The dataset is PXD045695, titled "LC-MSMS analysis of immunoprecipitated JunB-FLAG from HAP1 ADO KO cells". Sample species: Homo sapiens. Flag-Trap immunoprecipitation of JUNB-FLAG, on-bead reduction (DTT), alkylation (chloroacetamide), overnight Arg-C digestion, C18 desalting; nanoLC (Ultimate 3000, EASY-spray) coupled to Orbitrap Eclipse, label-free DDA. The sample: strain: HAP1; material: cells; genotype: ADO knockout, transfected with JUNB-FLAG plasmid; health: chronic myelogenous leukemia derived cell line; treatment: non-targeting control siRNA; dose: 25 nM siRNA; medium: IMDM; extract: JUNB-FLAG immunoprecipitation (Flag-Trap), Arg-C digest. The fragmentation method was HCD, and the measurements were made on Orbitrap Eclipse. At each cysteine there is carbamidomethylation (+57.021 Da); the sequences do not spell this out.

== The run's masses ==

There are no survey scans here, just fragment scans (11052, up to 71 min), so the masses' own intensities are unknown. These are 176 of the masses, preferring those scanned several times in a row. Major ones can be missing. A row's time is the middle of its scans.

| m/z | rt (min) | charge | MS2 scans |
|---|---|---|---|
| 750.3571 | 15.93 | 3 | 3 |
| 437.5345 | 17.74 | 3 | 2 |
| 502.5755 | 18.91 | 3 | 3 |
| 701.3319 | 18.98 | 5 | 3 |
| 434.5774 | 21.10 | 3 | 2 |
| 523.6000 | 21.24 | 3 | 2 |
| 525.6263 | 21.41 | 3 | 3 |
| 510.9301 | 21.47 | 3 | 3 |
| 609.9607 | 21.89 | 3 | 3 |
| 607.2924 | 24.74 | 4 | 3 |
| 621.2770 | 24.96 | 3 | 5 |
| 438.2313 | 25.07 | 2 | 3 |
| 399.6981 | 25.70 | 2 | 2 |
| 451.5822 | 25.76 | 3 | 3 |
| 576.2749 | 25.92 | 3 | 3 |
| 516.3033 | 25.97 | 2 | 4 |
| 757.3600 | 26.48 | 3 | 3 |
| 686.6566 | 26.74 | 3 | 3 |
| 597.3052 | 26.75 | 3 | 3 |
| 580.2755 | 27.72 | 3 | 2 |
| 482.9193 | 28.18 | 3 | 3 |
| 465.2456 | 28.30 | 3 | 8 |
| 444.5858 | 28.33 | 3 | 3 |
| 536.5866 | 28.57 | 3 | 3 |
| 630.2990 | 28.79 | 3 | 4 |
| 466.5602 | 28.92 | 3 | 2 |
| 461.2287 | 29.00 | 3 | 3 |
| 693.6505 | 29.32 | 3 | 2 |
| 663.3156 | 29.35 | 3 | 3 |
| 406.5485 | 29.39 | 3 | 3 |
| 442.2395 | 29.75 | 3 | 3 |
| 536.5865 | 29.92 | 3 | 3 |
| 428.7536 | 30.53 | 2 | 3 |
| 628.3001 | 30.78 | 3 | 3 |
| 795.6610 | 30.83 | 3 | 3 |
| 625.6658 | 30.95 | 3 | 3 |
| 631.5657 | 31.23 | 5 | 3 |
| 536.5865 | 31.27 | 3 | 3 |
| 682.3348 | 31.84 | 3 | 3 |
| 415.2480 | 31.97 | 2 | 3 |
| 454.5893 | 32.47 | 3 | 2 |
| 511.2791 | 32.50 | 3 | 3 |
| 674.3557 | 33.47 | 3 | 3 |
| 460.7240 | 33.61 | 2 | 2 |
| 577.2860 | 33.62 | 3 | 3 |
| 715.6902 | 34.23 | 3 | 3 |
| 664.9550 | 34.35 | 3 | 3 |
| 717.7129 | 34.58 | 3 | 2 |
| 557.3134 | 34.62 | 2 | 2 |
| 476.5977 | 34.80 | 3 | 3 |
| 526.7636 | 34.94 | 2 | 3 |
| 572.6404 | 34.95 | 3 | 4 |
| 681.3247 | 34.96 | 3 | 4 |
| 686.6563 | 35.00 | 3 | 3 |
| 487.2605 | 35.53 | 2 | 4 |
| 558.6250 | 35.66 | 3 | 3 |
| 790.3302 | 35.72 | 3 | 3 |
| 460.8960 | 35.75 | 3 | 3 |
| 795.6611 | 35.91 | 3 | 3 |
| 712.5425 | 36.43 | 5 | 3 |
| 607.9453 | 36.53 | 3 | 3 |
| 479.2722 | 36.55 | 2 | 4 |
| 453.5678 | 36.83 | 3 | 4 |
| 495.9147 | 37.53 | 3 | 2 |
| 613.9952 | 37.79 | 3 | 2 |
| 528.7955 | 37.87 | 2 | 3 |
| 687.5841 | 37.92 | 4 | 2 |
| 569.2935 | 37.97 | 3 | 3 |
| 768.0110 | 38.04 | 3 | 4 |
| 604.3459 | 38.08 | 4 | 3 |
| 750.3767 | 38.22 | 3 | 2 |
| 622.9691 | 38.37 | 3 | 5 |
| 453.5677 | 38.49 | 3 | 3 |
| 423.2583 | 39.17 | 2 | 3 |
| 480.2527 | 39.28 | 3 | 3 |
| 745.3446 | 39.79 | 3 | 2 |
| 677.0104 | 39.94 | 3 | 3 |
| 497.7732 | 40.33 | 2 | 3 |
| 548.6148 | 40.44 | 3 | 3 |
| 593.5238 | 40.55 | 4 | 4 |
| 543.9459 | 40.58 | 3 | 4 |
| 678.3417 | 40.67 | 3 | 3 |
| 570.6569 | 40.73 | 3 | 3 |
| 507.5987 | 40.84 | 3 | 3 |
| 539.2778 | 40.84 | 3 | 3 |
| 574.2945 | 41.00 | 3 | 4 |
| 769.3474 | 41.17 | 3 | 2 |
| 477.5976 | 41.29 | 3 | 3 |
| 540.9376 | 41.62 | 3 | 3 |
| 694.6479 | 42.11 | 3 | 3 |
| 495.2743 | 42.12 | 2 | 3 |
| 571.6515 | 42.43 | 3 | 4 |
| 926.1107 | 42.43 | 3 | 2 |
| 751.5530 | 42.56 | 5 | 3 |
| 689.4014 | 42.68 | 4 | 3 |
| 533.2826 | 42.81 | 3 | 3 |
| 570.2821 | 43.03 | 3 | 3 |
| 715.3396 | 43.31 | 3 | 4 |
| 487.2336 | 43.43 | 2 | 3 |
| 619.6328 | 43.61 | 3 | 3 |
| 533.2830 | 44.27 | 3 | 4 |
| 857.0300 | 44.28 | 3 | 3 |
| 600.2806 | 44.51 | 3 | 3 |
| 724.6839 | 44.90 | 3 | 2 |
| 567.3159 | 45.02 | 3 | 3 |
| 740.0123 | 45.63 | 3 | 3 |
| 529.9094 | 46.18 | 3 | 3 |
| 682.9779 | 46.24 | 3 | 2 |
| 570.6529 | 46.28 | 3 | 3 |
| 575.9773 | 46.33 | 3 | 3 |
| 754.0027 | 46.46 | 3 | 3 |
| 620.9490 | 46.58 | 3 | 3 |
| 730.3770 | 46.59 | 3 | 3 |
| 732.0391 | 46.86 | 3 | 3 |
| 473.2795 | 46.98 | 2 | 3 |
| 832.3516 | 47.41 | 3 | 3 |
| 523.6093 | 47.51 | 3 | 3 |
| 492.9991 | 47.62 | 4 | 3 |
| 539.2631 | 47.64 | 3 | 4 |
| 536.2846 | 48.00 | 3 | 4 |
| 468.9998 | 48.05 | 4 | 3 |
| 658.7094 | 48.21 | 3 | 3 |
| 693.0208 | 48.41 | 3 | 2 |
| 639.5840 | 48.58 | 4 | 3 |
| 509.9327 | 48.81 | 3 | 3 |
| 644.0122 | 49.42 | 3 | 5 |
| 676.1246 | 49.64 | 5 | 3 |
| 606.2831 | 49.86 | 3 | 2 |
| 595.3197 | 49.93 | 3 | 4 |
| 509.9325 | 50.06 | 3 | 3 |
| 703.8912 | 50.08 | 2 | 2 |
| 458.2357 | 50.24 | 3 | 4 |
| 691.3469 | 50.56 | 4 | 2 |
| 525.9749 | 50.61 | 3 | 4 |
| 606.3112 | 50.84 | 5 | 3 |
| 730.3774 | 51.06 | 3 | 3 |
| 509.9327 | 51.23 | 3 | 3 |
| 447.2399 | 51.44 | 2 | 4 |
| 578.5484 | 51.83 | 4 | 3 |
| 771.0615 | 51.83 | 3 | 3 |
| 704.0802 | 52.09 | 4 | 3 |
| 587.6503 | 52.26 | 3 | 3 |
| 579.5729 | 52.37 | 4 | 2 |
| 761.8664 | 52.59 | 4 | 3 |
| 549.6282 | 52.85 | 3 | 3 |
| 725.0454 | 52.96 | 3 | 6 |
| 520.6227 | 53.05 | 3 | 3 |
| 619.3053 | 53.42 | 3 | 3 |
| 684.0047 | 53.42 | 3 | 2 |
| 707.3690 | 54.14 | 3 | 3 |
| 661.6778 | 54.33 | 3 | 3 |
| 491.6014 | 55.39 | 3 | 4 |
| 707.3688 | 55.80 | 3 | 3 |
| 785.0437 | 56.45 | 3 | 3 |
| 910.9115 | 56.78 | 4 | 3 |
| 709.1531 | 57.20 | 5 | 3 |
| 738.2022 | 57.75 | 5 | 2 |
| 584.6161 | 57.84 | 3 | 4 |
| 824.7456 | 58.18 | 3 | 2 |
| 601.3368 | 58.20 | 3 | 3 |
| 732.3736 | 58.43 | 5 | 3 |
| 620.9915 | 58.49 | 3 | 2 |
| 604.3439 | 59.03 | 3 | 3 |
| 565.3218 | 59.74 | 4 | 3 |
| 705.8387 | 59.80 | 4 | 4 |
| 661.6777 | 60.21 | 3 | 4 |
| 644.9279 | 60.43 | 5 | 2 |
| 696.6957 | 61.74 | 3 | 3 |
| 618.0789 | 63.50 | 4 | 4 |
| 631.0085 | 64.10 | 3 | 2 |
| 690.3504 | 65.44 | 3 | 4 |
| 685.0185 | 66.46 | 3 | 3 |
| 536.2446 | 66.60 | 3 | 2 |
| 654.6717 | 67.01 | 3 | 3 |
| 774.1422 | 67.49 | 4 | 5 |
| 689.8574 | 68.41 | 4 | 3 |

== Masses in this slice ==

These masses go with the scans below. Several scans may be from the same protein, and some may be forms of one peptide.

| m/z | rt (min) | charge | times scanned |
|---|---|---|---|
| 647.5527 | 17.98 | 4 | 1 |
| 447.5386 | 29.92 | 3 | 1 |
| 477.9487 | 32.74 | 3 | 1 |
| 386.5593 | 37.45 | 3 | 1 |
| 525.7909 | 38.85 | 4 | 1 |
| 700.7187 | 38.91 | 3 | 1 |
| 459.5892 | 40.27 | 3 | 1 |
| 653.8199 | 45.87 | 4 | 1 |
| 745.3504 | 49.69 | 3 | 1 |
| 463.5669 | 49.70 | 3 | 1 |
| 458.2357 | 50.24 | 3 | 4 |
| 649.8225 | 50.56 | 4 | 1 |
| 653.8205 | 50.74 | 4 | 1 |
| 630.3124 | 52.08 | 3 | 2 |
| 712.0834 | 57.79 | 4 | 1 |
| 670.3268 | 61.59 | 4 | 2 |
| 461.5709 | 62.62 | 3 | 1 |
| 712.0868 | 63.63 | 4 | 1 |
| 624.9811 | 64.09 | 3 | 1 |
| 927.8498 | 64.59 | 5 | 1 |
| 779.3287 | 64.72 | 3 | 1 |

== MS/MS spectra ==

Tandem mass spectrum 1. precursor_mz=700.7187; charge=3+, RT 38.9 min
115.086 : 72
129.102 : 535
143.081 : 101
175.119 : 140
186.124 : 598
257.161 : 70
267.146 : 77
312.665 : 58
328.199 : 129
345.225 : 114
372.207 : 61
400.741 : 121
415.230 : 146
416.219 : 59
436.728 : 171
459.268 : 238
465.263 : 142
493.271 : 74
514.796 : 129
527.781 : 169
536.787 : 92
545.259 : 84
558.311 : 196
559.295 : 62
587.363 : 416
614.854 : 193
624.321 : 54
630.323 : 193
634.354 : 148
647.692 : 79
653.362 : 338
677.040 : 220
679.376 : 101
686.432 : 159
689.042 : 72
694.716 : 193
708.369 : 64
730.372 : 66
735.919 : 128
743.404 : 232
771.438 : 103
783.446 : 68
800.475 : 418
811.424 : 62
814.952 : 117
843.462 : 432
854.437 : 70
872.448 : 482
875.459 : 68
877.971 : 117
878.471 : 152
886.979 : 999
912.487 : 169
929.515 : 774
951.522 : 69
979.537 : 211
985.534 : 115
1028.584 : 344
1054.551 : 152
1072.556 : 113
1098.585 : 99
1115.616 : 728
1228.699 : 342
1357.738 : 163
Proposed sequence: AAGKSGSALELSVENVKNGIR (prob. 0.99)
From: Protein phosphatase 1B (PPM1B, O75688)
Peak assignments: a2 (115.086) | b2 (143.081) | y1 (175.119) | internal-GK (186.124) | internal-AGK (257.161) | b4 (328.199) | y3 (345.225) | b9++ (372.207) | y7++ (400.741) | b5 (415.230) | b10++ (436.728) | y4 (459.268) | y8++ (465.263) | b11++ (493.271) | y9++ (514.796) | b12-H2O++ (527.781) | b12++ (536.787) | y10++ (558.311) | y5 (587.363) | y11++ (614.854) | b8 (630.323) | y18+++ (634.354) | y19+++ (653.362) | y20+++ (677.040) | y12++ (679.376) | y6 (686.432) | parent-H2O+++ (694.716) | y13++ (735.919) | b9 (743.404) | y14++ (771.438) | y7-NH3 (783.446) | y7 (800.475) | y15++ (814.952) | y16++ (843.462) | b10-H2O (854.437) | b10 (872.448) | y17-H2O++ (877.971) | b18++ (878.471) | y17++ (886.979) | y8-NH3 (912.487) | y8 (929.515) | y19++ (979.537) | b11 (985.534) | y9 (1028.584) | b12-H2O (1054.551) | b12 (1072.556) | y10-NH3 (1098.585) | y10 (1115.616) | y11 (1228.699) | y12 (1357.738)

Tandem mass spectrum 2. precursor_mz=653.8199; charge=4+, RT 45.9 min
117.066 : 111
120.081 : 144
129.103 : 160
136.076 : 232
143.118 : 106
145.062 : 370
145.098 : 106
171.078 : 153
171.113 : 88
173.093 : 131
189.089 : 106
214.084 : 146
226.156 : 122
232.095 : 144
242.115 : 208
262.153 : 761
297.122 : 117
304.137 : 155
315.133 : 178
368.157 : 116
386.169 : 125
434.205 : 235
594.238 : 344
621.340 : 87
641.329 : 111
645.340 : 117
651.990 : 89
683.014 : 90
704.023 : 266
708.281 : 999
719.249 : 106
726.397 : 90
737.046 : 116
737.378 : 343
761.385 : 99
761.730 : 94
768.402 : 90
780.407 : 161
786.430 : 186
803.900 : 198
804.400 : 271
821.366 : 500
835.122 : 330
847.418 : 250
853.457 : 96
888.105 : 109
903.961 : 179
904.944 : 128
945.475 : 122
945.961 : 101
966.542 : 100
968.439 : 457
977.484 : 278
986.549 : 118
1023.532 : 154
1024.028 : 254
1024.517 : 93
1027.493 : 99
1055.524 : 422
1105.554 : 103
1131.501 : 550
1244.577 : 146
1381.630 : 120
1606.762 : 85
Proposed sequence: SGSTAVGVM(+15.99)ISPKHIYFINCGDSR (prob. 0.99)
From: Protein phosphatase 1B (PPM1B, O75688)
Peak assignments: a2 (117.066) | immonium F (120.081) | immonium Y (136.076) | internal-AV-CO (143.118) | b2 (145.062) | internal-TA-CO (145.098) | internal-ST-H2O (171.078) | internal-AV (171.113) | internal-TA (173.093) | internal-ST (189.089) | b3-H2O (214.084) | internal-PK (226.156) | b3 (232.095) | y2 (262.153) | internal-GVM(+15.99) (304.137) | b4-H2O (315.133) | b5-H2O (386.169) | y4 (434.205) | y5 (594.238) | b8-H2O (641.329) | y16+++ (651.990) | y18+++ (704.023) | y6 (708.281) | y19+++ (737.046) | y13++ (803.900) | y13++ isotope (804.400) | y7 (821.366) | y14++ (847.418) | y15++ (903.961) | y16-CH4SO++ (945.475) | y8 (968.439) | y16++ (977.484) | y18-CH4SO++ (1023.532) | y18-CH4SO++ isotope (1024.028) | y18++ (1055.524) | y9 (1131.501) | y10 (1244.577) | y11 (1381.630)

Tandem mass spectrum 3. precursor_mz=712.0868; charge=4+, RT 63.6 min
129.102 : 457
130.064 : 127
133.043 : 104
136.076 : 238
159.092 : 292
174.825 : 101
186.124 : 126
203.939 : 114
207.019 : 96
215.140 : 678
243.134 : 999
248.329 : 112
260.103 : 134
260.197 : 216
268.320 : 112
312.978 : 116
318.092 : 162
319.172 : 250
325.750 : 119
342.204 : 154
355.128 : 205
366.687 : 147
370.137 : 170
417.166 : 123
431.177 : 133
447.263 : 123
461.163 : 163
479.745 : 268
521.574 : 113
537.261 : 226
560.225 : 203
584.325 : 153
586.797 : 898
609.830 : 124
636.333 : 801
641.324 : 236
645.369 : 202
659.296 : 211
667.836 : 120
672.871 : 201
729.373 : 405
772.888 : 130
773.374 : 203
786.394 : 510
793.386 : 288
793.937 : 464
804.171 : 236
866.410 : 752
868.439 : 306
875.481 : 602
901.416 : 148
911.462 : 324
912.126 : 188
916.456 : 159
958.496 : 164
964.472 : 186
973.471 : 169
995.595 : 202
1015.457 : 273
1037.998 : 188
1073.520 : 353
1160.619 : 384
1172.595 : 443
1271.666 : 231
Proposed sequence: LEVSDDLENVCNWVVDTCLHKGSR (prob. 0.99)
From: Protein phosphatase 1B (PPM1B, O75688)
Peak assignments: immonium C(cam) (133.043) | immonium W (159.092) | internal-KG (186.124) | a2 (215.140) | b2 (243.134) | internal-SDD (318.092) | y3 (319.172) | b3 (342.204) | internal-VSDD (417.166) | internal-EVSD (431.177) | y4 (447.263) | internal-CNW (461.163) | y8++ (479.745) | y9++ (537.261) | y5 (584.325) | y10++ (586.797) | y11++ (636.333) | b6 (659.296) | y12++ (729.373) | y13++ (786.394) | y14++ (866.410) | b8 (901.416) | y8 (958.496) | b9 (1015.457) | y9 (1073.520) | y10 (1172.595) | y11 (1271.666)

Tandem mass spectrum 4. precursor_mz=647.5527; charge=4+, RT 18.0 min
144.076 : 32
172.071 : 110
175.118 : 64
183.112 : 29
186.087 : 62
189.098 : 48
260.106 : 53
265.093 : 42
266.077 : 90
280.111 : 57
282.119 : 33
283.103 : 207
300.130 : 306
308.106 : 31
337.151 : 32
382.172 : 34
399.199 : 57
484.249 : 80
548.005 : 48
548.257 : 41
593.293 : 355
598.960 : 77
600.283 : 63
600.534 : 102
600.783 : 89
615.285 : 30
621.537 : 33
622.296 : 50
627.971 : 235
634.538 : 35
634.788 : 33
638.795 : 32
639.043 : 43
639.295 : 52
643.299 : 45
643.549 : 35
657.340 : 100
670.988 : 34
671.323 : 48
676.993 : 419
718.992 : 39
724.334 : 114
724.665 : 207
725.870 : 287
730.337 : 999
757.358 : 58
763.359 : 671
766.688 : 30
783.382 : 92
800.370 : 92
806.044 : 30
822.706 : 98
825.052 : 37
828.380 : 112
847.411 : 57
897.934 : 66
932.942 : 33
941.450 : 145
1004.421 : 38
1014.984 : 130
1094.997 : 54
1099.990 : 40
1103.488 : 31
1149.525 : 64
Proposed sequence: NGQVCFSTQDHKPCNPREKER (prob. 0.99)
From: Protein phosphatase 1B (PPM1B, O75688)
Peak assignments: a2 (144.076) | b2 (172.071) | y1 (175.118) | internal-GQ (186.087) | internal-VC (260.106) | internal-CF-CO (280.111) | b3-H2O (282.119) | b3-NH3 (283.103) | b3 (300.130) | internal-CF (308.106) | b4-NH3 (382.172) | b4 (399.199) | y11+++ (484.249) | y9++ (593.293) | y14+++ (598.960) | y15+++ (627.971) | parent-NH3++++ (643.299) | parent-NH3++++ isotope (643.549) | y10++ (657.340) | y16+++ (676.993) | y11++ (725.870) | y17+++ (730.337) | y18+++ (763.359) | y12++ (783.382) | y19+++ (806.044) | y20+++ (825.052) | y13++ (847.411) | y14++ (897.934) | y15-NH3++ (932.942) | y15++ (941.450) | b9-H2O (1004.421) | y16++ (1014.984) | y17++ (1094.997)

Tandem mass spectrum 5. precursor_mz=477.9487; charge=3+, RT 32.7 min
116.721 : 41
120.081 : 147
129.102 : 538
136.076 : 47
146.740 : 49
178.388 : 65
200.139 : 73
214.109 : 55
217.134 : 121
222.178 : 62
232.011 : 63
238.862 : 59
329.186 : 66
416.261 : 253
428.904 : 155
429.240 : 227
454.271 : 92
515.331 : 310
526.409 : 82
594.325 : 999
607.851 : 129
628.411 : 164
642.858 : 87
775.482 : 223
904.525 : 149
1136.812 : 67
Proposed sequence: AKEAKEFLVQLR (prob. 0.99)
From: E3 ubiquitin-protein ligase TRIM9 (TRIM9, Q9C026)
Peak assignments: immonium F (120.081) | b2 (200.139) | y3 (416.261) | y11+++ (454.271) | y4 (515.331) | y10-H2O++ (607.851) | y5 (628.411) | y6 (775.482) | y7 (904.525)

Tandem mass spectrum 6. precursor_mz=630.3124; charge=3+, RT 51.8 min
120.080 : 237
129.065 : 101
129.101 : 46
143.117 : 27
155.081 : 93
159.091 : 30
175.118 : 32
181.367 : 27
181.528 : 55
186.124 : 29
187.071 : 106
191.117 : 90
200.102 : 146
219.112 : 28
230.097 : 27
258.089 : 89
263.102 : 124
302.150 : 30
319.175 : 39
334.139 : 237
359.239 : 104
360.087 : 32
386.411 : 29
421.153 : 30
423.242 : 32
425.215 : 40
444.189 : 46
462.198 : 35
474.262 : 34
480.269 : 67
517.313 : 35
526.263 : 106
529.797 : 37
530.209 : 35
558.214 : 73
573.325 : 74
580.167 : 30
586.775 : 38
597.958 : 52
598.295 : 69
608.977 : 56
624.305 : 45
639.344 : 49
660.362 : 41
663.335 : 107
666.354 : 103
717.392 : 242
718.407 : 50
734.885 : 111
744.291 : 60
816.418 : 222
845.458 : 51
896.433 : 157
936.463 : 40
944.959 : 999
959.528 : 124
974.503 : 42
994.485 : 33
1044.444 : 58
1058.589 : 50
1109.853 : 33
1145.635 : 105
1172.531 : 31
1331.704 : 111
Proposed sequence: GNYRQLLEEM(+15.99)LTSYR (prob. 0.90)
From: Protein phosphatase 1B (PPM1B, O75688)
Peak assignments: y1 (175.118) | b7++ (423.242) | y3 (425.215) | y4 (526.263) | parent-CH4SO+++ (608.977) | parent-H2O+++ (624.305) | y5 (639.344) | b7 (845.458) | parent++ (944.959) | b8 (974.503)
Probable co-eluting peptide: AGAFDAVPCYHWSVGGKGSVDLAR, 4+, precursor 630.81. Ions: b2 (129.065) | b3 (200.102) | y3 (359.239) | b5 (462.198) | y4 (474.262) | y6 (660.362) | y7 (717.392) | y10 (959.528) | y11 (1058.589) | y13 (1331.704)

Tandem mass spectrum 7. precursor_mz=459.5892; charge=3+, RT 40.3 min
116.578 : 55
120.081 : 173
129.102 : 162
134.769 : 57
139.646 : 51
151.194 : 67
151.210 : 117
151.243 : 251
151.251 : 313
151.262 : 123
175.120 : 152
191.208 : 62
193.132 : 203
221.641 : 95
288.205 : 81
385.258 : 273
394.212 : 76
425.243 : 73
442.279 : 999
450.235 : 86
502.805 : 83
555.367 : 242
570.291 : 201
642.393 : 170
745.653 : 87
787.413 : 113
Proposed sequence: EGSVKSFSLGPLR (prob. 0.99)
From: Interferon-induced protein with tetratricopeptide repeats 5 (IFIT5, Q13325)
Peak assignments: immonium F (120.081) | y1 (175.120) | y3++ (193.132) | y4++ (221.641) | y2 (288.205) | y3 (385.258) | y4-NH3 (425.243) | y4 (442.279) | internal-KSFS (450.235) | y9++ (502.805) | y5 (555.367) | b6-H2O (570.291) | y6 (642.393)

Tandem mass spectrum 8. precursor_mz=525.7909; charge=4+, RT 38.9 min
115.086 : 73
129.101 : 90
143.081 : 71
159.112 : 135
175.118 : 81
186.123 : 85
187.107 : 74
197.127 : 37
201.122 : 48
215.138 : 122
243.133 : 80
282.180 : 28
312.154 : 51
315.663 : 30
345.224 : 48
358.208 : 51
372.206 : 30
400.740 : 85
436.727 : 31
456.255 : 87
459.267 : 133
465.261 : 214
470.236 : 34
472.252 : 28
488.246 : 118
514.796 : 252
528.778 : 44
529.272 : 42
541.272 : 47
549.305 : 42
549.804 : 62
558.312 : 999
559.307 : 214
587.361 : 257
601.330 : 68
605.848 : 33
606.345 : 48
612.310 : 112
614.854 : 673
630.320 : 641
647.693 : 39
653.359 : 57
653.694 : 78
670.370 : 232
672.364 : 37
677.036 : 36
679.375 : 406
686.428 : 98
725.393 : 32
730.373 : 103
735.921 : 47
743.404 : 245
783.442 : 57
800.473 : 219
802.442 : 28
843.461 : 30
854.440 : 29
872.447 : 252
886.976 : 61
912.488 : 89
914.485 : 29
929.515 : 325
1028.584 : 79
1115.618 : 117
The same neutral mass as scan 1, in a different charge state and at about the same time. Shared peaks include scan 1's y10++, y11++, y12++, y13++, y16++, y17++, y19+++ and y20+++.
Proposed sequence: AAGKSGSALELSVENVKNGIR (prob. 0.99)
From: Protein phosphatase 1B (PPM1B, O75688)
Peak assignments: a2 (115.086) | b2 (143.081) | internal-SV-CO (159.112) | y1 (175.118) | internal-GK (186.123) | internal-SV (187.107) | internal-LS (201.122) | internal-LE-CO (215.138) | internal-LE (243.133) | b8++ (315.663) | y3 (345.224) | b9++ (372.206) | y7++ (400.740) | b10++ (436.727) | y8-H2O++ (456.255) | y4 (459.267) | y8++ (465.261) | b6 (472.252) | y9++ (514.796) | b7-H2O (541.272) | y10-H2O++ (549.305) | y10-NH3++ (549.804) | y10++ (558.312) | y5 (587.361) | y11-H2O++ (605.848) | y11-NH3++ (606.345) | b8-H2O (612.310) | y11++ (614.854) | b8 (630.320) | y19+++ (653.359) | y19+++ isotope (653.694) | y12-H2O++ (670.370) | y20+++ (677.036) | y12++ (679.375) | y6 (686.428) | b9-H2O (725.393) | y13++ (735.921) | b9 (743.404) | y7-NH3 (783.442) | y7 (800.473) | y16++ (843.461) | b10-H2O (854.440) | b10 (872.447) | y17++ (886.976) | y8-NH3 (912.488) | y8 (929.515) | y9 (1028.584) | y10 (1115.618)

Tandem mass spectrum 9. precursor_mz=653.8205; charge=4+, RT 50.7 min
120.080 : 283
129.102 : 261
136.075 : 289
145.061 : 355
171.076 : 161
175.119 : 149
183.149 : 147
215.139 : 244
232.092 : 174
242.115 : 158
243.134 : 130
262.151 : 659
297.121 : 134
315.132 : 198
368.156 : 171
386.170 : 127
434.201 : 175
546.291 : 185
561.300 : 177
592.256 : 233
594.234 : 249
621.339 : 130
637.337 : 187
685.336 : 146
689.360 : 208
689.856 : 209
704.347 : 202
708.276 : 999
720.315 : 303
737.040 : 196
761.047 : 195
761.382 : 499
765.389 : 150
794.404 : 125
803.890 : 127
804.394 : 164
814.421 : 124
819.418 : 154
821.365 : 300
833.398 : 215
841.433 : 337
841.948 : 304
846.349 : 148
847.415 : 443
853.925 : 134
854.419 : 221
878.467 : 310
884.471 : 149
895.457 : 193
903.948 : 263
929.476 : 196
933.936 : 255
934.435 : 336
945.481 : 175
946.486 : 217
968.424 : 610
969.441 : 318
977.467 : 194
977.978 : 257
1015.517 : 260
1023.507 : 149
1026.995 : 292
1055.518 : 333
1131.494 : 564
The same precursor as scan 2, but 5 min later. Recurring here: scan 2's y8, y9, y13++, y14++, y15++, y16++, y18++ and y19+++.
Proposed sequence: SGSTAVGVM(+15.99)ISPKHIYFINCGDSR (prob. 0.99)
From: Protein phosphatase 1B (PPM1B, O75688)
Peak assignments: immonium F (120.080) | immonium Y (136.075) | b2 (145.061) | y1 (175.119) | b3 (232.092) | y2 (262.151) | b4-H2O (315.132) | b5-H2O (386.170) | y4 (434.201) | y5 (594.234) | y6 (708.276) | y19+++ (737.040) | y21+++ (794.404) | y13++ (803.890) | y13++ isotope (804.394) | b16-NH3++ (814.421) | y7 (821.365) | y14++ (847.415) | y15++ (903.948) | y8 (968.424) | y16++ (977.467) | y17++ (1026.995) | y18++ (1055.518) | y9 (1131.494)

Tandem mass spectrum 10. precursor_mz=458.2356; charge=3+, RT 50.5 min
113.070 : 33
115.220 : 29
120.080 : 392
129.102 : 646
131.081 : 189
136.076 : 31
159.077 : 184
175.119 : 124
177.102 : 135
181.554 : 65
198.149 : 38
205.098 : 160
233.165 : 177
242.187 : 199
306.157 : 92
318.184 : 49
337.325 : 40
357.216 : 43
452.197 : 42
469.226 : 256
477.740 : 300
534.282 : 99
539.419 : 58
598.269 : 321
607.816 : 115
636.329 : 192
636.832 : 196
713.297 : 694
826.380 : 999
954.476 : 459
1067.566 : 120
Proposed sequence: TGFLKIDEYMR (prob. 0.99)
From: Protein phosphatase 1B (PPM1B, O75688)
Peak assignments: immonium F (120.080) | a2 (131.081) | immonium Y (136.076) | b2 (159.077) | y1 (175.119) | internal-GF-CO (177.102) | internal-GF (205.098) | internal-LK (242.187) | y2 (306.157) | internal-GFL (318.184) | internal-KID (357.216) | y3-NH3 (452.197) | y3 (469.226) | y7++ (477.740) | b9++ (534.282) | y4 (598.269) | y9++ (607.816) | y10++ (636.329) | y10++ isotope (636.832) | y5 (713.297) | y6 (826.380) | y7 (954.476) | y8 (1067.566)

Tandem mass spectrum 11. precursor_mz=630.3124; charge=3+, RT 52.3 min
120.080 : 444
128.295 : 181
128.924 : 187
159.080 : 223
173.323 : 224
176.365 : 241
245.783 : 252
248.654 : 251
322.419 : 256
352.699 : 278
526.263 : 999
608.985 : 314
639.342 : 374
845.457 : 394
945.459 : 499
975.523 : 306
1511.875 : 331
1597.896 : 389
Same precursor as scan 6. Shared peaks include scan 6's b7, y4 and y5.
Proposed sequence: GNYRQLLEEM(+15.99)LTSYR (prob. 0.60); else something unlisted (prob. 0.40)
From: Protein phosphatase 1B (PPM1B, O75688), if the peptide is right
Peak assignments: y4 (526.263) | y5 (639.342) | b7 (845.457)

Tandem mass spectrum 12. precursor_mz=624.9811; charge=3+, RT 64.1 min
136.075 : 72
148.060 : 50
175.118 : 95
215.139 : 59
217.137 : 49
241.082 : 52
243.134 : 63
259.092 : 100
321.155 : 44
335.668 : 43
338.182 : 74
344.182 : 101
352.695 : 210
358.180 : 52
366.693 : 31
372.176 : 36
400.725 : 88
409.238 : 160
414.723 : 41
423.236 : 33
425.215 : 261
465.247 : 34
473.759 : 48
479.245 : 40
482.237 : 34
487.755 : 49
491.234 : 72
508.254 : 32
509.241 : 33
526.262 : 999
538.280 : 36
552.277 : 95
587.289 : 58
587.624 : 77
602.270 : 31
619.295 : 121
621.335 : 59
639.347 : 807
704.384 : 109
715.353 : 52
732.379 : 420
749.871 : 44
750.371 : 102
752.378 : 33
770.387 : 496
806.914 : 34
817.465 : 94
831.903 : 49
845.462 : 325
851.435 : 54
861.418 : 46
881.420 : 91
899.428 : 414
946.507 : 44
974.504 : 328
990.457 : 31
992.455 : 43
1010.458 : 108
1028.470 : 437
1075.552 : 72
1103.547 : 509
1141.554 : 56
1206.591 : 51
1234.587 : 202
Compared with scan 6, the neutral mass is about 15.99 Da lighter. Recurring here: scan 6's b7, b7++, b8, y1, y3, y4 and y5.
Proposed sequence: GNYRQLLEEMLTSYR (prob. 0.99)
From: Protein phosphatase 1B (PPM1B, O75688)
Peak assignments: immonium Y (136.075) | y1 (175.118) | internal-LT (215.139) | internal-EE-H2O (241.082) | internal-LE (243.134) | internal-EE (259.092) | y2-NH3 (321.155) | y2 (338.182) | b6-NH3++ (358.180) | b6++ (366.693) | internal-LEE (372.176) | b7-NH3++ (414.723) | b7++ (423.236) | y3 (425.215) | b8-NH3++ (479.245) | b8++ (487.755) | b4 (491.234) | y4-H2O (508.254) | y4-NH3 (509.241) | y4 (526.262) | b9++ (552.277) | b5-NH3 (602.270) | b5 (619.295) | y5-H2O (621.335) | y5 (639.347) | a6 (704.384) | b6-NH3 (715.353) | b6 (732.379) | y6-H2O (752.378) | y6 (770.387) | a7 (817.465) | b7 (845.462) | y13++ (851.435) | y7-H2O (881.420) | y7 (899.428) | a8 (946.507) | b8 (974.504) | y8-H2O (1010.458) | y8 (1028.470) | a9 (1075.552) | b9 (1103.547) | y9 (1141.554) | a10 (1206.591) | b10 (1234.587)

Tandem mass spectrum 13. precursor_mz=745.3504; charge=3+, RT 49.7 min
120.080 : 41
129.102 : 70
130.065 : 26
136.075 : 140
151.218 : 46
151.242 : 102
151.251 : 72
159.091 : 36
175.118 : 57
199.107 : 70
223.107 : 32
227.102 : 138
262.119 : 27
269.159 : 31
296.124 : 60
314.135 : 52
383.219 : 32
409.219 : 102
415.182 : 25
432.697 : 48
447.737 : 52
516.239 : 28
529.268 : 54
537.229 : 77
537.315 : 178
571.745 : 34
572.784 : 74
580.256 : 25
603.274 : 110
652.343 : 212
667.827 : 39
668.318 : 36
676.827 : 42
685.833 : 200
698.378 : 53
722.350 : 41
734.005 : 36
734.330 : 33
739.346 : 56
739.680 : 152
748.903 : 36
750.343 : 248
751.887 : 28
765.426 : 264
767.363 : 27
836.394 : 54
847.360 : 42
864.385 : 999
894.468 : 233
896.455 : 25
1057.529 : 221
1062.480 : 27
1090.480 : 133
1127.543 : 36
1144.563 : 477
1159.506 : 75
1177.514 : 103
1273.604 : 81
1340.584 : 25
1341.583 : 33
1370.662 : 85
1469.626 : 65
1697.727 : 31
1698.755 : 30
Proposed sequence: (+42.01)-STRESFNPESYELDKSFR (prob. 0.99)
From: Selenide, water dikinase 1 (SEPHS1, P49903)
Peak assignments: immonium F (120.080) | immonium Y (136.075) | y1 (175.118) | internal-PE-CO (199.107) | internal-PE (227.102) | internal-FN (262.119) | y4++ (269.159) | internal-PES-H2O (296.124) | internal-PES (314.135) | y6++ (383.219) | y3 (409.219) | b7++ (432.697) | y7++ (447.737) | b4 (516.239) | y8++ (529.268) | b9-NH3++ (537.229) | y4 (537.315) | y9++ (572.784) | b10-H2O++ (580.256) | b5 (603.274) | y5 (652.343) | y11-H2O++ (676.827) | y11++ (685.833) | a6 (722.350) | parent-H2O+++ (739.346) | parent-NH3+++ (739.680) | b6 (750.343) | y6 (765.426) | a7 (836.394) | b7-NH3 (847.360) | b7 (864.385) | y7 (894.468) | y8 (1057.529) | a9 (1062.480) | b9 (1090.480) | y9-NH3 (1127.543) | y9 (1144.563) | b10-H2O (1159.506) | b10 (1177.514) | y10 (1273.604) | b11 (1340.584) | b11 isotope (1341.583) | y11 (1370.662) | b12 (1469.626) | b14 (1697.727)

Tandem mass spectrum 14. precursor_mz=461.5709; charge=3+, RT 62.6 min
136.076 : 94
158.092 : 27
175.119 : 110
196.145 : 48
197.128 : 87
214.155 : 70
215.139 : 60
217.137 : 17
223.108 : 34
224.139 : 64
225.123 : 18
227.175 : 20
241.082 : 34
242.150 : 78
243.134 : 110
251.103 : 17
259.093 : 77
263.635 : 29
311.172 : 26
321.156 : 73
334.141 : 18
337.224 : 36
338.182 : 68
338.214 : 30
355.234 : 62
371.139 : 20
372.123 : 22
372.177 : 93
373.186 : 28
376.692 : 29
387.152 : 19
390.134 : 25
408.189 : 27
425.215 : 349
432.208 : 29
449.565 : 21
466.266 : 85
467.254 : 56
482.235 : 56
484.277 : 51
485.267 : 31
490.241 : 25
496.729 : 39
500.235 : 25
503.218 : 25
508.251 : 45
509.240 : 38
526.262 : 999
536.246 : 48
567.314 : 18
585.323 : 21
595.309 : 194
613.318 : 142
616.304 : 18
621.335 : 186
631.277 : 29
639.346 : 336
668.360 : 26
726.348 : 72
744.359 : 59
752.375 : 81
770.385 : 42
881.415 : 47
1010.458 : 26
Compared with scan 12, the neutral mass is about 490.23 Da lighter. Recurring here: scan 12's y1, y2, y3, y4, y5 and y6. Moved by the same mass: that scan's b6 to 242.150 (b2 here), b7 to 355.234 (b3 here), b8 to 484.277 (b4 here), b9 to 613.318 (b5 here), b10 to 744.359 (b6 here).
Proposed sequence: QLLEEMLTSYR (prob. 0.99)
From: Protein phosphatase 1B (PPM1B, O75688)
Peak assignments: immonium Y (136.076) | y1-NH3 (158.092) | y1 (175.119) | internal-LT-H2O (197.128) | a2 (214.155) | internal-LT (215.139) | internal-SY-CO (223.108) | b2-H2O (224.139) | b2-NH3 (225.123) | internal-LL (227.175) | internal-EE-H2O (241.082) | b2 (242.150) | internal-LE (243.134) | internal-SY (251.103) | internal-EE (259.093) | y4++ (263.635) | y5-H2O++ (311.172) | y2-NH3 (321.156) | b3-H2O (337.224) | y2 (338.182) | b3 (355.234) | internal-EEM-H2O (372.123) | internal-LEE (372.177) | y6-H2O++ (376.692) | internal-EEM (390.134) | y3-NH3 (408.189) | y3 (425.215) | b4-H2O (466.266) | b4-NH3 (467.254) | b4 (484.277) | internal-LEEM (503.218) | y4-H2O (508.251) | y4-NH3 (509.240) | y4 (526.262) | a5 (585.323) | b5-H2O (595.309) | b5 (613.318) | y5-H2O (621.335) | y5 (639.346) | b6-H2O (726.348) | b6 (744.359) | y6-H2O (752.375) | y6 (770.385) | y7-H2O (881.415) | y8-H2O (1010.458)

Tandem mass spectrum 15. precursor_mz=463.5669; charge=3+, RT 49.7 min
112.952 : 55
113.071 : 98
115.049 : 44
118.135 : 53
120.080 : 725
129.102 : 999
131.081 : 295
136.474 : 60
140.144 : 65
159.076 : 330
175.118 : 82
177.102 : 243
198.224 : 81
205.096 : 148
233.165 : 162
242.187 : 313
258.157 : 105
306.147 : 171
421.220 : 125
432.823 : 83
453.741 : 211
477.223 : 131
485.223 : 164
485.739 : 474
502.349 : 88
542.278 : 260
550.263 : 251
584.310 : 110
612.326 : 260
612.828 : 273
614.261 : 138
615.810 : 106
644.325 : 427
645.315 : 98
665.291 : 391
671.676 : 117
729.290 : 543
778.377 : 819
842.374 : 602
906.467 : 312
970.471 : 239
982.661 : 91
Against scan 10, the neutral mass is about 15.99 Da heavier. Shared peaks include scan 10's b2 and y1. Moved by the same mass: scan 10's y3 to 485.223, y4 to 614.261, y5 to 729.290, y6 to 842.374, y7 to 970.471.
Proposed sequence: TGFLKIDEYM(+15.99)R (prob. 0.99)
From: Protein phosphatase 1B (PPM1B, O75688)
Peak assignments: immonium F (120.080) | a2 (131.081) | b2 (159.076) | y1 (175.118) | internal-GF-CO (177.102) | internal-GF (205.096) | internal-LK (242.187) | y2-CH4SO (258.157) | b3 (306.147) | y3-CH4SO (421.220) | y7-CH4SO++ (453.741) | y7-NH3++ (477.223) | y3 (485.223) | y7++ (485.739) | y8++ (542.278) | y4-CH4SO (550.263) | y10-CH4SO++ (612.326) | y10-CH4SO++ isotope (612.828) | y4 (614.261) | y9++ (615.810) | y10++ (644.325) | y5-CH4SO (665.291) | y5 (729.290) | y6-CH4SO (778.377) | y6 (842.374) | y7-CH4SO (906.467) | y7 (970.471)

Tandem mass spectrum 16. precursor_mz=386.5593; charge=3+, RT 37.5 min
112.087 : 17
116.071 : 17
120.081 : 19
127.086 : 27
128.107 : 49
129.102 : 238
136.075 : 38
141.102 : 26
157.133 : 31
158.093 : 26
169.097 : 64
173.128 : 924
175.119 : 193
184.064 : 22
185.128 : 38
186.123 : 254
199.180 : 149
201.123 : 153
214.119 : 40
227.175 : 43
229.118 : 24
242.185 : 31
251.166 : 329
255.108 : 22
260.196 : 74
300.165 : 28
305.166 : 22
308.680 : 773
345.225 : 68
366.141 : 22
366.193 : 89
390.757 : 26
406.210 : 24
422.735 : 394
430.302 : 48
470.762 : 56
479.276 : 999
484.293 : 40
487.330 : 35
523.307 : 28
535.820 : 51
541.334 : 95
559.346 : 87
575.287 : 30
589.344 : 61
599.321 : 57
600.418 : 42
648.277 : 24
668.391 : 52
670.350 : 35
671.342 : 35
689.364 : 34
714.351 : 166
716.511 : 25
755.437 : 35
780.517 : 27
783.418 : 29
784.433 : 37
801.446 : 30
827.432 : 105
Proposed sequence: SLILDDRGLR (prob. 0.99)
From: E3 ubiquitin-protein ligase TRIM9 (TRIM9, Q9C026)
Peak assignments: immonium R-NH3 (112.087) | y1-NH3 (158.093) | a2 (173.128) | y1 (175.119) | internal-LI-CO (199.180) | b2 (201.123) | internal-LI (227.175) | internal-LD (229.118) | y4++ (251.166) | y5-NH3++ (300.165) | y5++ (308.680) | y3 (345.225) | y6++ (366.193) | y7++ (422.735) | y8-NH3++ (470.762) | y8++ (479.276) | y9++ (535.820) | y5-NH3 (599.321) | y6-NH3 (714.351) | y7-NH3 (827.432)

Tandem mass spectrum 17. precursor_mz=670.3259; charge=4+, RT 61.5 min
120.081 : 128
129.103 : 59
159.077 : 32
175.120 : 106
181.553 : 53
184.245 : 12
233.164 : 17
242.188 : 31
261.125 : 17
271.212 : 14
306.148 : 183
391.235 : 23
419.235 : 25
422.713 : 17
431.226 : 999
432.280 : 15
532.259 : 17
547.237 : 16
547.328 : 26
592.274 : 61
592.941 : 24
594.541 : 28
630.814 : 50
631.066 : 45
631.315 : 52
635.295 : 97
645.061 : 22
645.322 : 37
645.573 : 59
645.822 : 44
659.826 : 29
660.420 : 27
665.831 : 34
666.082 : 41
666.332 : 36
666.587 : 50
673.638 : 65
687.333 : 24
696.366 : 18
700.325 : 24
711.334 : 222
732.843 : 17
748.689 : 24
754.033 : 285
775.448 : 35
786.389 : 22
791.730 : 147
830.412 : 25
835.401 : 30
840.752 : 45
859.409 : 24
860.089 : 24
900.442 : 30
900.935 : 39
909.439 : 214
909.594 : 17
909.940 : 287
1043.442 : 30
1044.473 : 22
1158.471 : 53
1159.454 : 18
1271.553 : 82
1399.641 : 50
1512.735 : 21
Against scan 15, the neutral mass is about 1289.60 Da heavier. The peaks in common include scan 15's b2, b3 and y1.
Proposed sequence: TGFLKIDEYMRNFSDLRNGMDR (prob. 0.90)
From: Protein phosphatase 1B (PPM1B, O75688)
Peak assignments: immonium F (120.081) | b2 (159.077) | y1 (175.120) | internal-LK (242.188) | b3 (306.148) | a4 (391.235) | b4 (419.235) | y7-NH3++ (422.713) | y7++ (431.226) | y9++ (532.259) | b5 (547.328) | y14+++ (592.274) | y20++++ (630.814) | y20++++ isotope (631.066) | y20++++ 2nd isotope (631.315) | y15+++ (635.295) | b6 (660.420) | parent-H2O++++ (665.831) | parent-NH3++++ (666.082) | parent-NH3++++ isotope (666.332) | parent-NH3++++ 2nd isotope (666.587) | y16+++ (673.638) | b17+++ (696.366) | y17+++ (711.334) | y18+++ (754.033) | b7 (775.448) | y19+++ (791.730) | b21+++ (835.401) | y20+++ (840.752) | b15-H2O++ (900.442) | b15-NH3++ (900.935) | b15++ (909.439) | b15++ isotope (909.940)

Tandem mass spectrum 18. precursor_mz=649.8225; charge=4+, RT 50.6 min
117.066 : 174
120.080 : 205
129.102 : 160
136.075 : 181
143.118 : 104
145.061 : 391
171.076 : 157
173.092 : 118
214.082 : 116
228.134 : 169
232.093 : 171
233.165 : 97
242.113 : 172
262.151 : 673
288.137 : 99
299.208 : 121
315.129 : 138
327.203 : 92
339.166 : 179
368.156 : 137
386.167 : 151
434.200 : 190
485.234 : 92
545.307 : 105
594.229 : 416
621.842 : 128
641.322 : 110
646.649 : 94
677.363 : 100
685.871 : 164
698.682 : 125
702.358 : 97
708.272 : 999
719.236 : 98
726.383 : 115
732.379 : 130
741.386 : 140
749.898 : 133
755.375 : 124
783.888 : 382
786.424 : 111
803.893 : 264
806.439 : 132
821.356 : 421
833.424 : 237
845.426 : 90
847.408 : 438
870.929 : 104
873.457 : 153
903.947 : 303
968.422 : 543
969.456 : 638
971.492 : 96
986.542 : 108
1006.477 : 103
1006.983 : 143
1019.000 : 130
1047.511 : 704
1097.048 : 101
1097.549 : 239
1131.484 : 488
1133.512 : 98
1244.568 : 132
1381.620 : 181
Compared with scan 2, the neutral mass is about 15.99 Da lighter. Recurring here: scan 2's y7, y8, y9, y10, y11, y13++, y14++ and y15++. Moved by the same mass, divided by the ion's charge: scan 2's y16+++ to 646.649, y18++ to 1047.511, y18+++ to 698.682.
Proposed sequence: SGSTAVGVMISPKHIYFINCGDSR (prob. 0.99)
From: Protein phosphatase 1B (PPM1B, O75688)
Peak assignments: a2 (117.066) | immonium F (120.080) | immonium Y (136.075) | b2 (145.061) | internal-TA (173.092) | b3-H2O (214.082) | internal-IN (228.134) | b3 (232.093) | y2 (262.151) | internal-GVM (288.137) | b4-H2O (315.129) | internal-AVGV (327.203) | b5-H2O (386.167) | y4 (434.200) | b6-H2O (485.234) | y5 (594.229) | b8-H2O (641.322) | y16+++ (646.649) | y18+++ (698.682) | y6 (708.272) | y12++ (755.375) | internal-PKHIYF (786.424) | y13++ (803.893) | y7 (821.356) | y14++ (847.408) | y15++ (903.947) | y8 (968.422) | y17++ (1019.000) | y18++ (1047.511) | y19++ (1097.048) | y19++ isotope (1097.549) | y9 (1131.484) | y10 (1244.568) | y11 (1381.620)

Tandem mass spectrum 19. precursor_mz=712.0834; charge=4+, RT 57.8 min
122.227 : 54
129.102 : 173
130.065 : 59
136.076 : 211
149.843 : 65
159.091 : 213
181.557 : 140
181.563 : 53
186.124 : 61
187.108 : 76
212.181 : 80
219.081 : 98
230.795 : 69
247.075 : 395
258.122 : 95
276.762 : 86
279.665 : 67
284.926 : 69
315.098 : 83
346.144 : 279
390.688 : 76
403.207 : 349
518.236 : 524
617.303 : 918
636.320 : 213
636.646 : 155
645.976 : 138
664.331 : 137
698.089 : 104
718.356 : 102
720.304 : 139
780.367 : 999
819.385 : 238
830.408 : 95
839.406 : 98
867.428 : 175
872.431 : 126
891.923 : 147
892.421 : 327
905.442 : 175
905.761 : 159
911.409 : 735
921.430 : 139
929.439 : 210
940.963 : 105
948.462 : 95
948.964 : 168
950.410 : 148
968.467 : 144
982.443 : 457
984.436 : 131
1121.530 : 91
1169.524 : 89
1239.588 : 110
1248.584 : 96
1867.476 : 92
Proposed sequence: MDVMKDVMLGKDDKAWAMYVDNNR (prob. 0.99)
From: E3 ubiquitin-protein ligase TRIM9 (TRIM9, Q9C026)
Peak assignments: immonium Y (136.076) | immonium W (159.091) | internal-GK (186.124) | a2 (219.081) | b2 (247.075) | b3 (346.144) | y6++ (390.688) | y3 (403.207) | y4 (518.236) | y5 (617.303) | b6 (720.304) | y6 (780.367) | b7 (819.385) | b15-H2O++ (830.408) | b15++ (839.406) | y15++ (891.923) | y23+++ (905.442) | y7 (911.409) | y16++ (948.462) | y16++ isotope (948.964) | b8 (950.410) | y8 (982.443) | y10 (1239.588)

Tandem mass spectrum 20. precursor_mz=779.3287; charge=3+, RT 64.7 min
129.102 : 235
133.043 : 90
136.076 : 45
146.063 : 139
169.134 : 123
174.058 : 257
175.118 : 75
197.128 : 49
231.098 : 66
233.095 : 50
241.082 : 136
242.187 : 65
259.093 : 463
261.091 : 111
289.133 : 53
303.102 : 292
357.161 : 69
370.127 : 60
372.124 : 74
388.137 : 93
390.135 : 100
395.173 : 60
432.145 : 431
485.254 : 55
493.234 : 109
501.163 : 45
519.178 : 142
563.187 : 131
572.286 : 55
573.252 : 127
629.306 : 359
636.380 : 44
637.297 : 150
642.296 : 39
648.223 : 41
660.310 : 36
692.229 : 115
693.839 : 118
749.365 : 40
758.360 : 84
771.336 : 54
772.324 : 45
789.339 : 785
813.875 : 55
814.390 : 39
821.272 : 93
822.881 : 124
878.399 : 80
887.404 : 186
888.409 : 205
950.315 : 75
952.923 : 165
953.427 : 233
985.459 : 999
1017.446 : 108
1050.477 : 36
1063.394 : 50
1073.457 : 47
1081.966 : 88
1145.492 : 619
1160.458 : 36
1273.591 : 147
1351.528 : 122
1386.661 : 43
Proposed sequence: (+42.01)-MEEMEEELKCPVCGSFYR (prob. 0.99)
From: E3 ubiquitin-protein ligase TRIM9 (TRIM9, Q9C026)
Peak assignments: immonium C(cam) (133.043) | immonium Y (136.076) | a1 (146.063) | internal-PV-CO (169.134) | b1 (174.058) | y1 (175.118) | internal-PV (197.128) | internal-EE-CO (231.098) | internal-EM-CO (233.095) | internal-EE-H2O (241.082) | internal-LK (242.187) | internal-EE (259.093) | internal-EM (261.091) | internal-KC (289.133) | b2 (303.102) | internal-CPV (357.161) | internal-EEE-H2O (370.127) | internal-EEM-H2O (372.124) | internal-EEE (388.137) | internal-EEM (390.135) | y6++ (395.173) | b3 (432.145) | y3 (485.254) | y8++ (493.234) | internal-EEME (519.178) | b4 (563.187) | y4 (572.286) | y9++ (573.252) | y5 (629.306) | y10++ (637.297) | b5 (692.229) | y11++ (693.839) | y12++ (758.360) | y6 (789.339) | y13-H2O++ (813.875) | b6 (821.272) | y13++ (822.881) | y14-H2O++ (878.399) | y14++ (887.404) | y7 (888.409) | b7 (950.315) | y15++ (952.923) | y15++ isotope (953.427) | y8 (985.459) | y16++ (1017.446) | b8 (1063.394) | y17-NH3++ (1073.457) | y17++ (1081.966) | y9 (1145.492) | y10 (1273.591) | b10 (1351.528) | y11 (1386.661)

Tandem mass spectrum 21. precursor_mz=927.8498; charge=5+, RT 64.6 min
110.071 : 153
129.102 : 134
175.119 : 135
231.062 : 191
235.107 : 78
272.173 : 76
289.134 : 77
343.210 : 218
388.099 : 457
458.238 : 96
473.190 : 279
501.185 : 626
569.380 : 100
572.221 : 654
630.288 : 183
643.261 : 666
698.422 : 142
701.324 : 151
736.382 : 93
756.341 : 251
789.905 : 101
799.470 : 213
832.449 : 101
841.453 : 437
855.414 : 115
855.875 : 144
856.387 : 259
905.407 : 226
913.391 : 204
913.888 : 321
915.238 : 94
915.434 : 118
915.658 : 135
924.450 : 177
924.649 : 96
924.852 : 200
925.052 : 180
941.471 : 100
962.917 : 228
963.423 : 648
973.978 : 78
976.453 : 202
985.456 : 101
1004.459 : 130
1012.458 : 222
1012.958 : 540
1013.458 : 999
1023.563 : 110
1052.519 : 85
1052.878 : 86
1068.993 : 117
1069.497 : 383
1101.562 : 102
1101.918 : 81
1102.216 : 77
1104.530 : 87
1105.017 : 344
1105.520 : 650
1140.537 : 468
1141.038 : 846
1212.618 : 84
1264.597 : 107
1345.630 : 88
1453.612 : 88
Proposed sequence: DFEKNYNM(+15.99)YIFPVHWQFGQLDQHPIDGYLSHTELAPLR (prob. 0.60); else something unlisted (prob. 0.40)
From: SPARC (SPARC, P09486), if the peptide is right
Peak assignments: immonium H (110.071) | y1 (175.119) | a2 (235.107) | y5 (569.380) | y6 (698.422) | y13++ (736.382) | y7 (799.470) | y15-H2O++ (832.449) | y15++ (841.453) | parent-NH3^5 (924.450) | parent-NH3^5 isotope (924.649) | parent-NH3^5 2nd isotope (924.852) | parent-NH3^5 3rd isotope (925.052) | b23+++ (985.456) | y9 (1023.563)

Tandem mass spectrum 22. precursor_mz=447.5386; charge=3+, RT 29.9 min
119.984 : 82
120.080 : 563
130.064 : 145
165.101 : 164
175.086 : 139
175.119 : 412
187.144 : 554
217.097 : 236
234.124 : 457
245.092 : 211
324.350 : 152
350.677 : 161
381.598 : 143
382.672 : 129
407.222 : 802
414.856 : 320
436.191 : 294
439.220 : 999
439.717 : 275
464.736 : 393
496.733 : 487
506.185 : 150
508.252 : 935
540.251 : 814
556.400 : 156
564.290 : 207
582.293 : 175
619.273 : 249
Proposed sequence: NFSDLRNGM(+15.99)DR (prob. 0.99)
From: Protein phosphatase 1B (PPM1B, O75688)
Peak assignments: immonium F (120.080) | y1 (175.119) | a2 (234.124) | b2-NH3 (245.092) | y6-CH4SO++ (350.677) | y6++ (382.672) | y7-CH4SO++ (407.222) | y7++ (439.220) | y8-CH4SO++ (464.736) | y8++ (496.733) | y9-CH4SO++ (508.252) | y9++ (540.251)

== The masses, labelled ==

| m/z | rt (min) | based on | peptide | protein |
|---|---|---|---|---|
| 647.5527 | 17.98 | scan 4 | NGQVCFSTQDHKPCNPREKER | PPM1B |
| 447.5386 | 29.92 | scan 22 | NFSDLRNGM(+15.99)DR | PPM1B |
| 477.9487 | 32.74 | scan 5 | AKEAKEFLVQLR | TRIM9 |
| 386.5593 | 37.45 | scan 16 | SLILDDRGLR | TRIM9 |
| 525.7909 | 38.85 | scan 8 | AAGKSGSALELSVENVKNGIR | PPM1B |
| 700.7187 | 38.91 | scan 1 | AAGKSGSALELSVENVKNGIR | PPM1B |
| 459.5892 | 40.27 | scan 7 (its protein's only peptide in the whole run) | EGSVKSFSLGPLR | IFIT5 (rests on one peptide) |
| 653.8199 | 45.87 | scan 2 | SGSTAVGVM(+15.99)ISPKHIYFINCGDSR | PPM1B |
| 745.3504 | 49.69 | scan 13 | (+42.01)-STRESFNPESYELDKSFR | SEPHS1 |
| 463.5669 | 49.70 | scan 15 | TGFLKIDEYM(+15.99)R | PPM1B |
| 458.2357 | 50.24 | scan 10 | TGFLKIDEYMR | PPM1B |
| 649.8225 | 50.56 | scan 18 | SGSTAVGVMISPKHIYFINCGDSR | PPM1B |
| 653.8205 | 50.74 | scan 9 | SGSTAVGVM(+15.99)ISPKHIYFINCGDSR | PPM1B |
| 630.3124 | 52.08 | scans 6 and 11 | GNYRQLLEEM(+15.99)LTSYR | PPM1B |
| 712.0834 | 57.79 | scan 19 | MDVMKDVMLGKDDKAWAMYVDNNR | TRIM9 |
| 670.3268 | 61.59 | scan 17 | TGFLKIDEYMRNFSDLRNGMDR | PPM1B |
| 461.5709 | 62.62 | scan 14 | QLLEEMLTSYR | PPM1B |
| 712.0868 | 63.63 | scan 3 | LEVSDDLENVCNWVVDTCLHKGSR | PPM1B |
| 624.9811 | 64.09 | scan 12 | GNYRQLLEEMLTSYR | PPM1B |
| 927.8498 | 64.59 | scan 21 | DFEKNYNM(+15.99)YIFPVHWQFGQLDQHPIDGYLSHTELAPLR (uncertain) | SPARC, if the peptide is right |
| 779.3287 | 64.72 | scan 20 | (+42.01)-MEEMEEELKCPVCGSFYR | TRIM9 |

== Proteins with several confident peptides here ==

- Scans 1, 2, 3, 4, 6, 8, 9, 10, 12, 14, 15, 17, 18 and 22: 9 peptides of Protein phosphatase 1B (PPM1B, O75688). These scans cover residues 87-153, 159-179, 262-285 and 405-419 of its 479 residues. Scan 11 may belong here too.
- Scans 5, 16, 19 and 20: 4 peptides of E3 ubiquitin-protein ligase TRIM9 (TRIM9, Q9C026). These scans cover residues 1-18, 134-143, 288-299 and 601-624 of its 710 residues.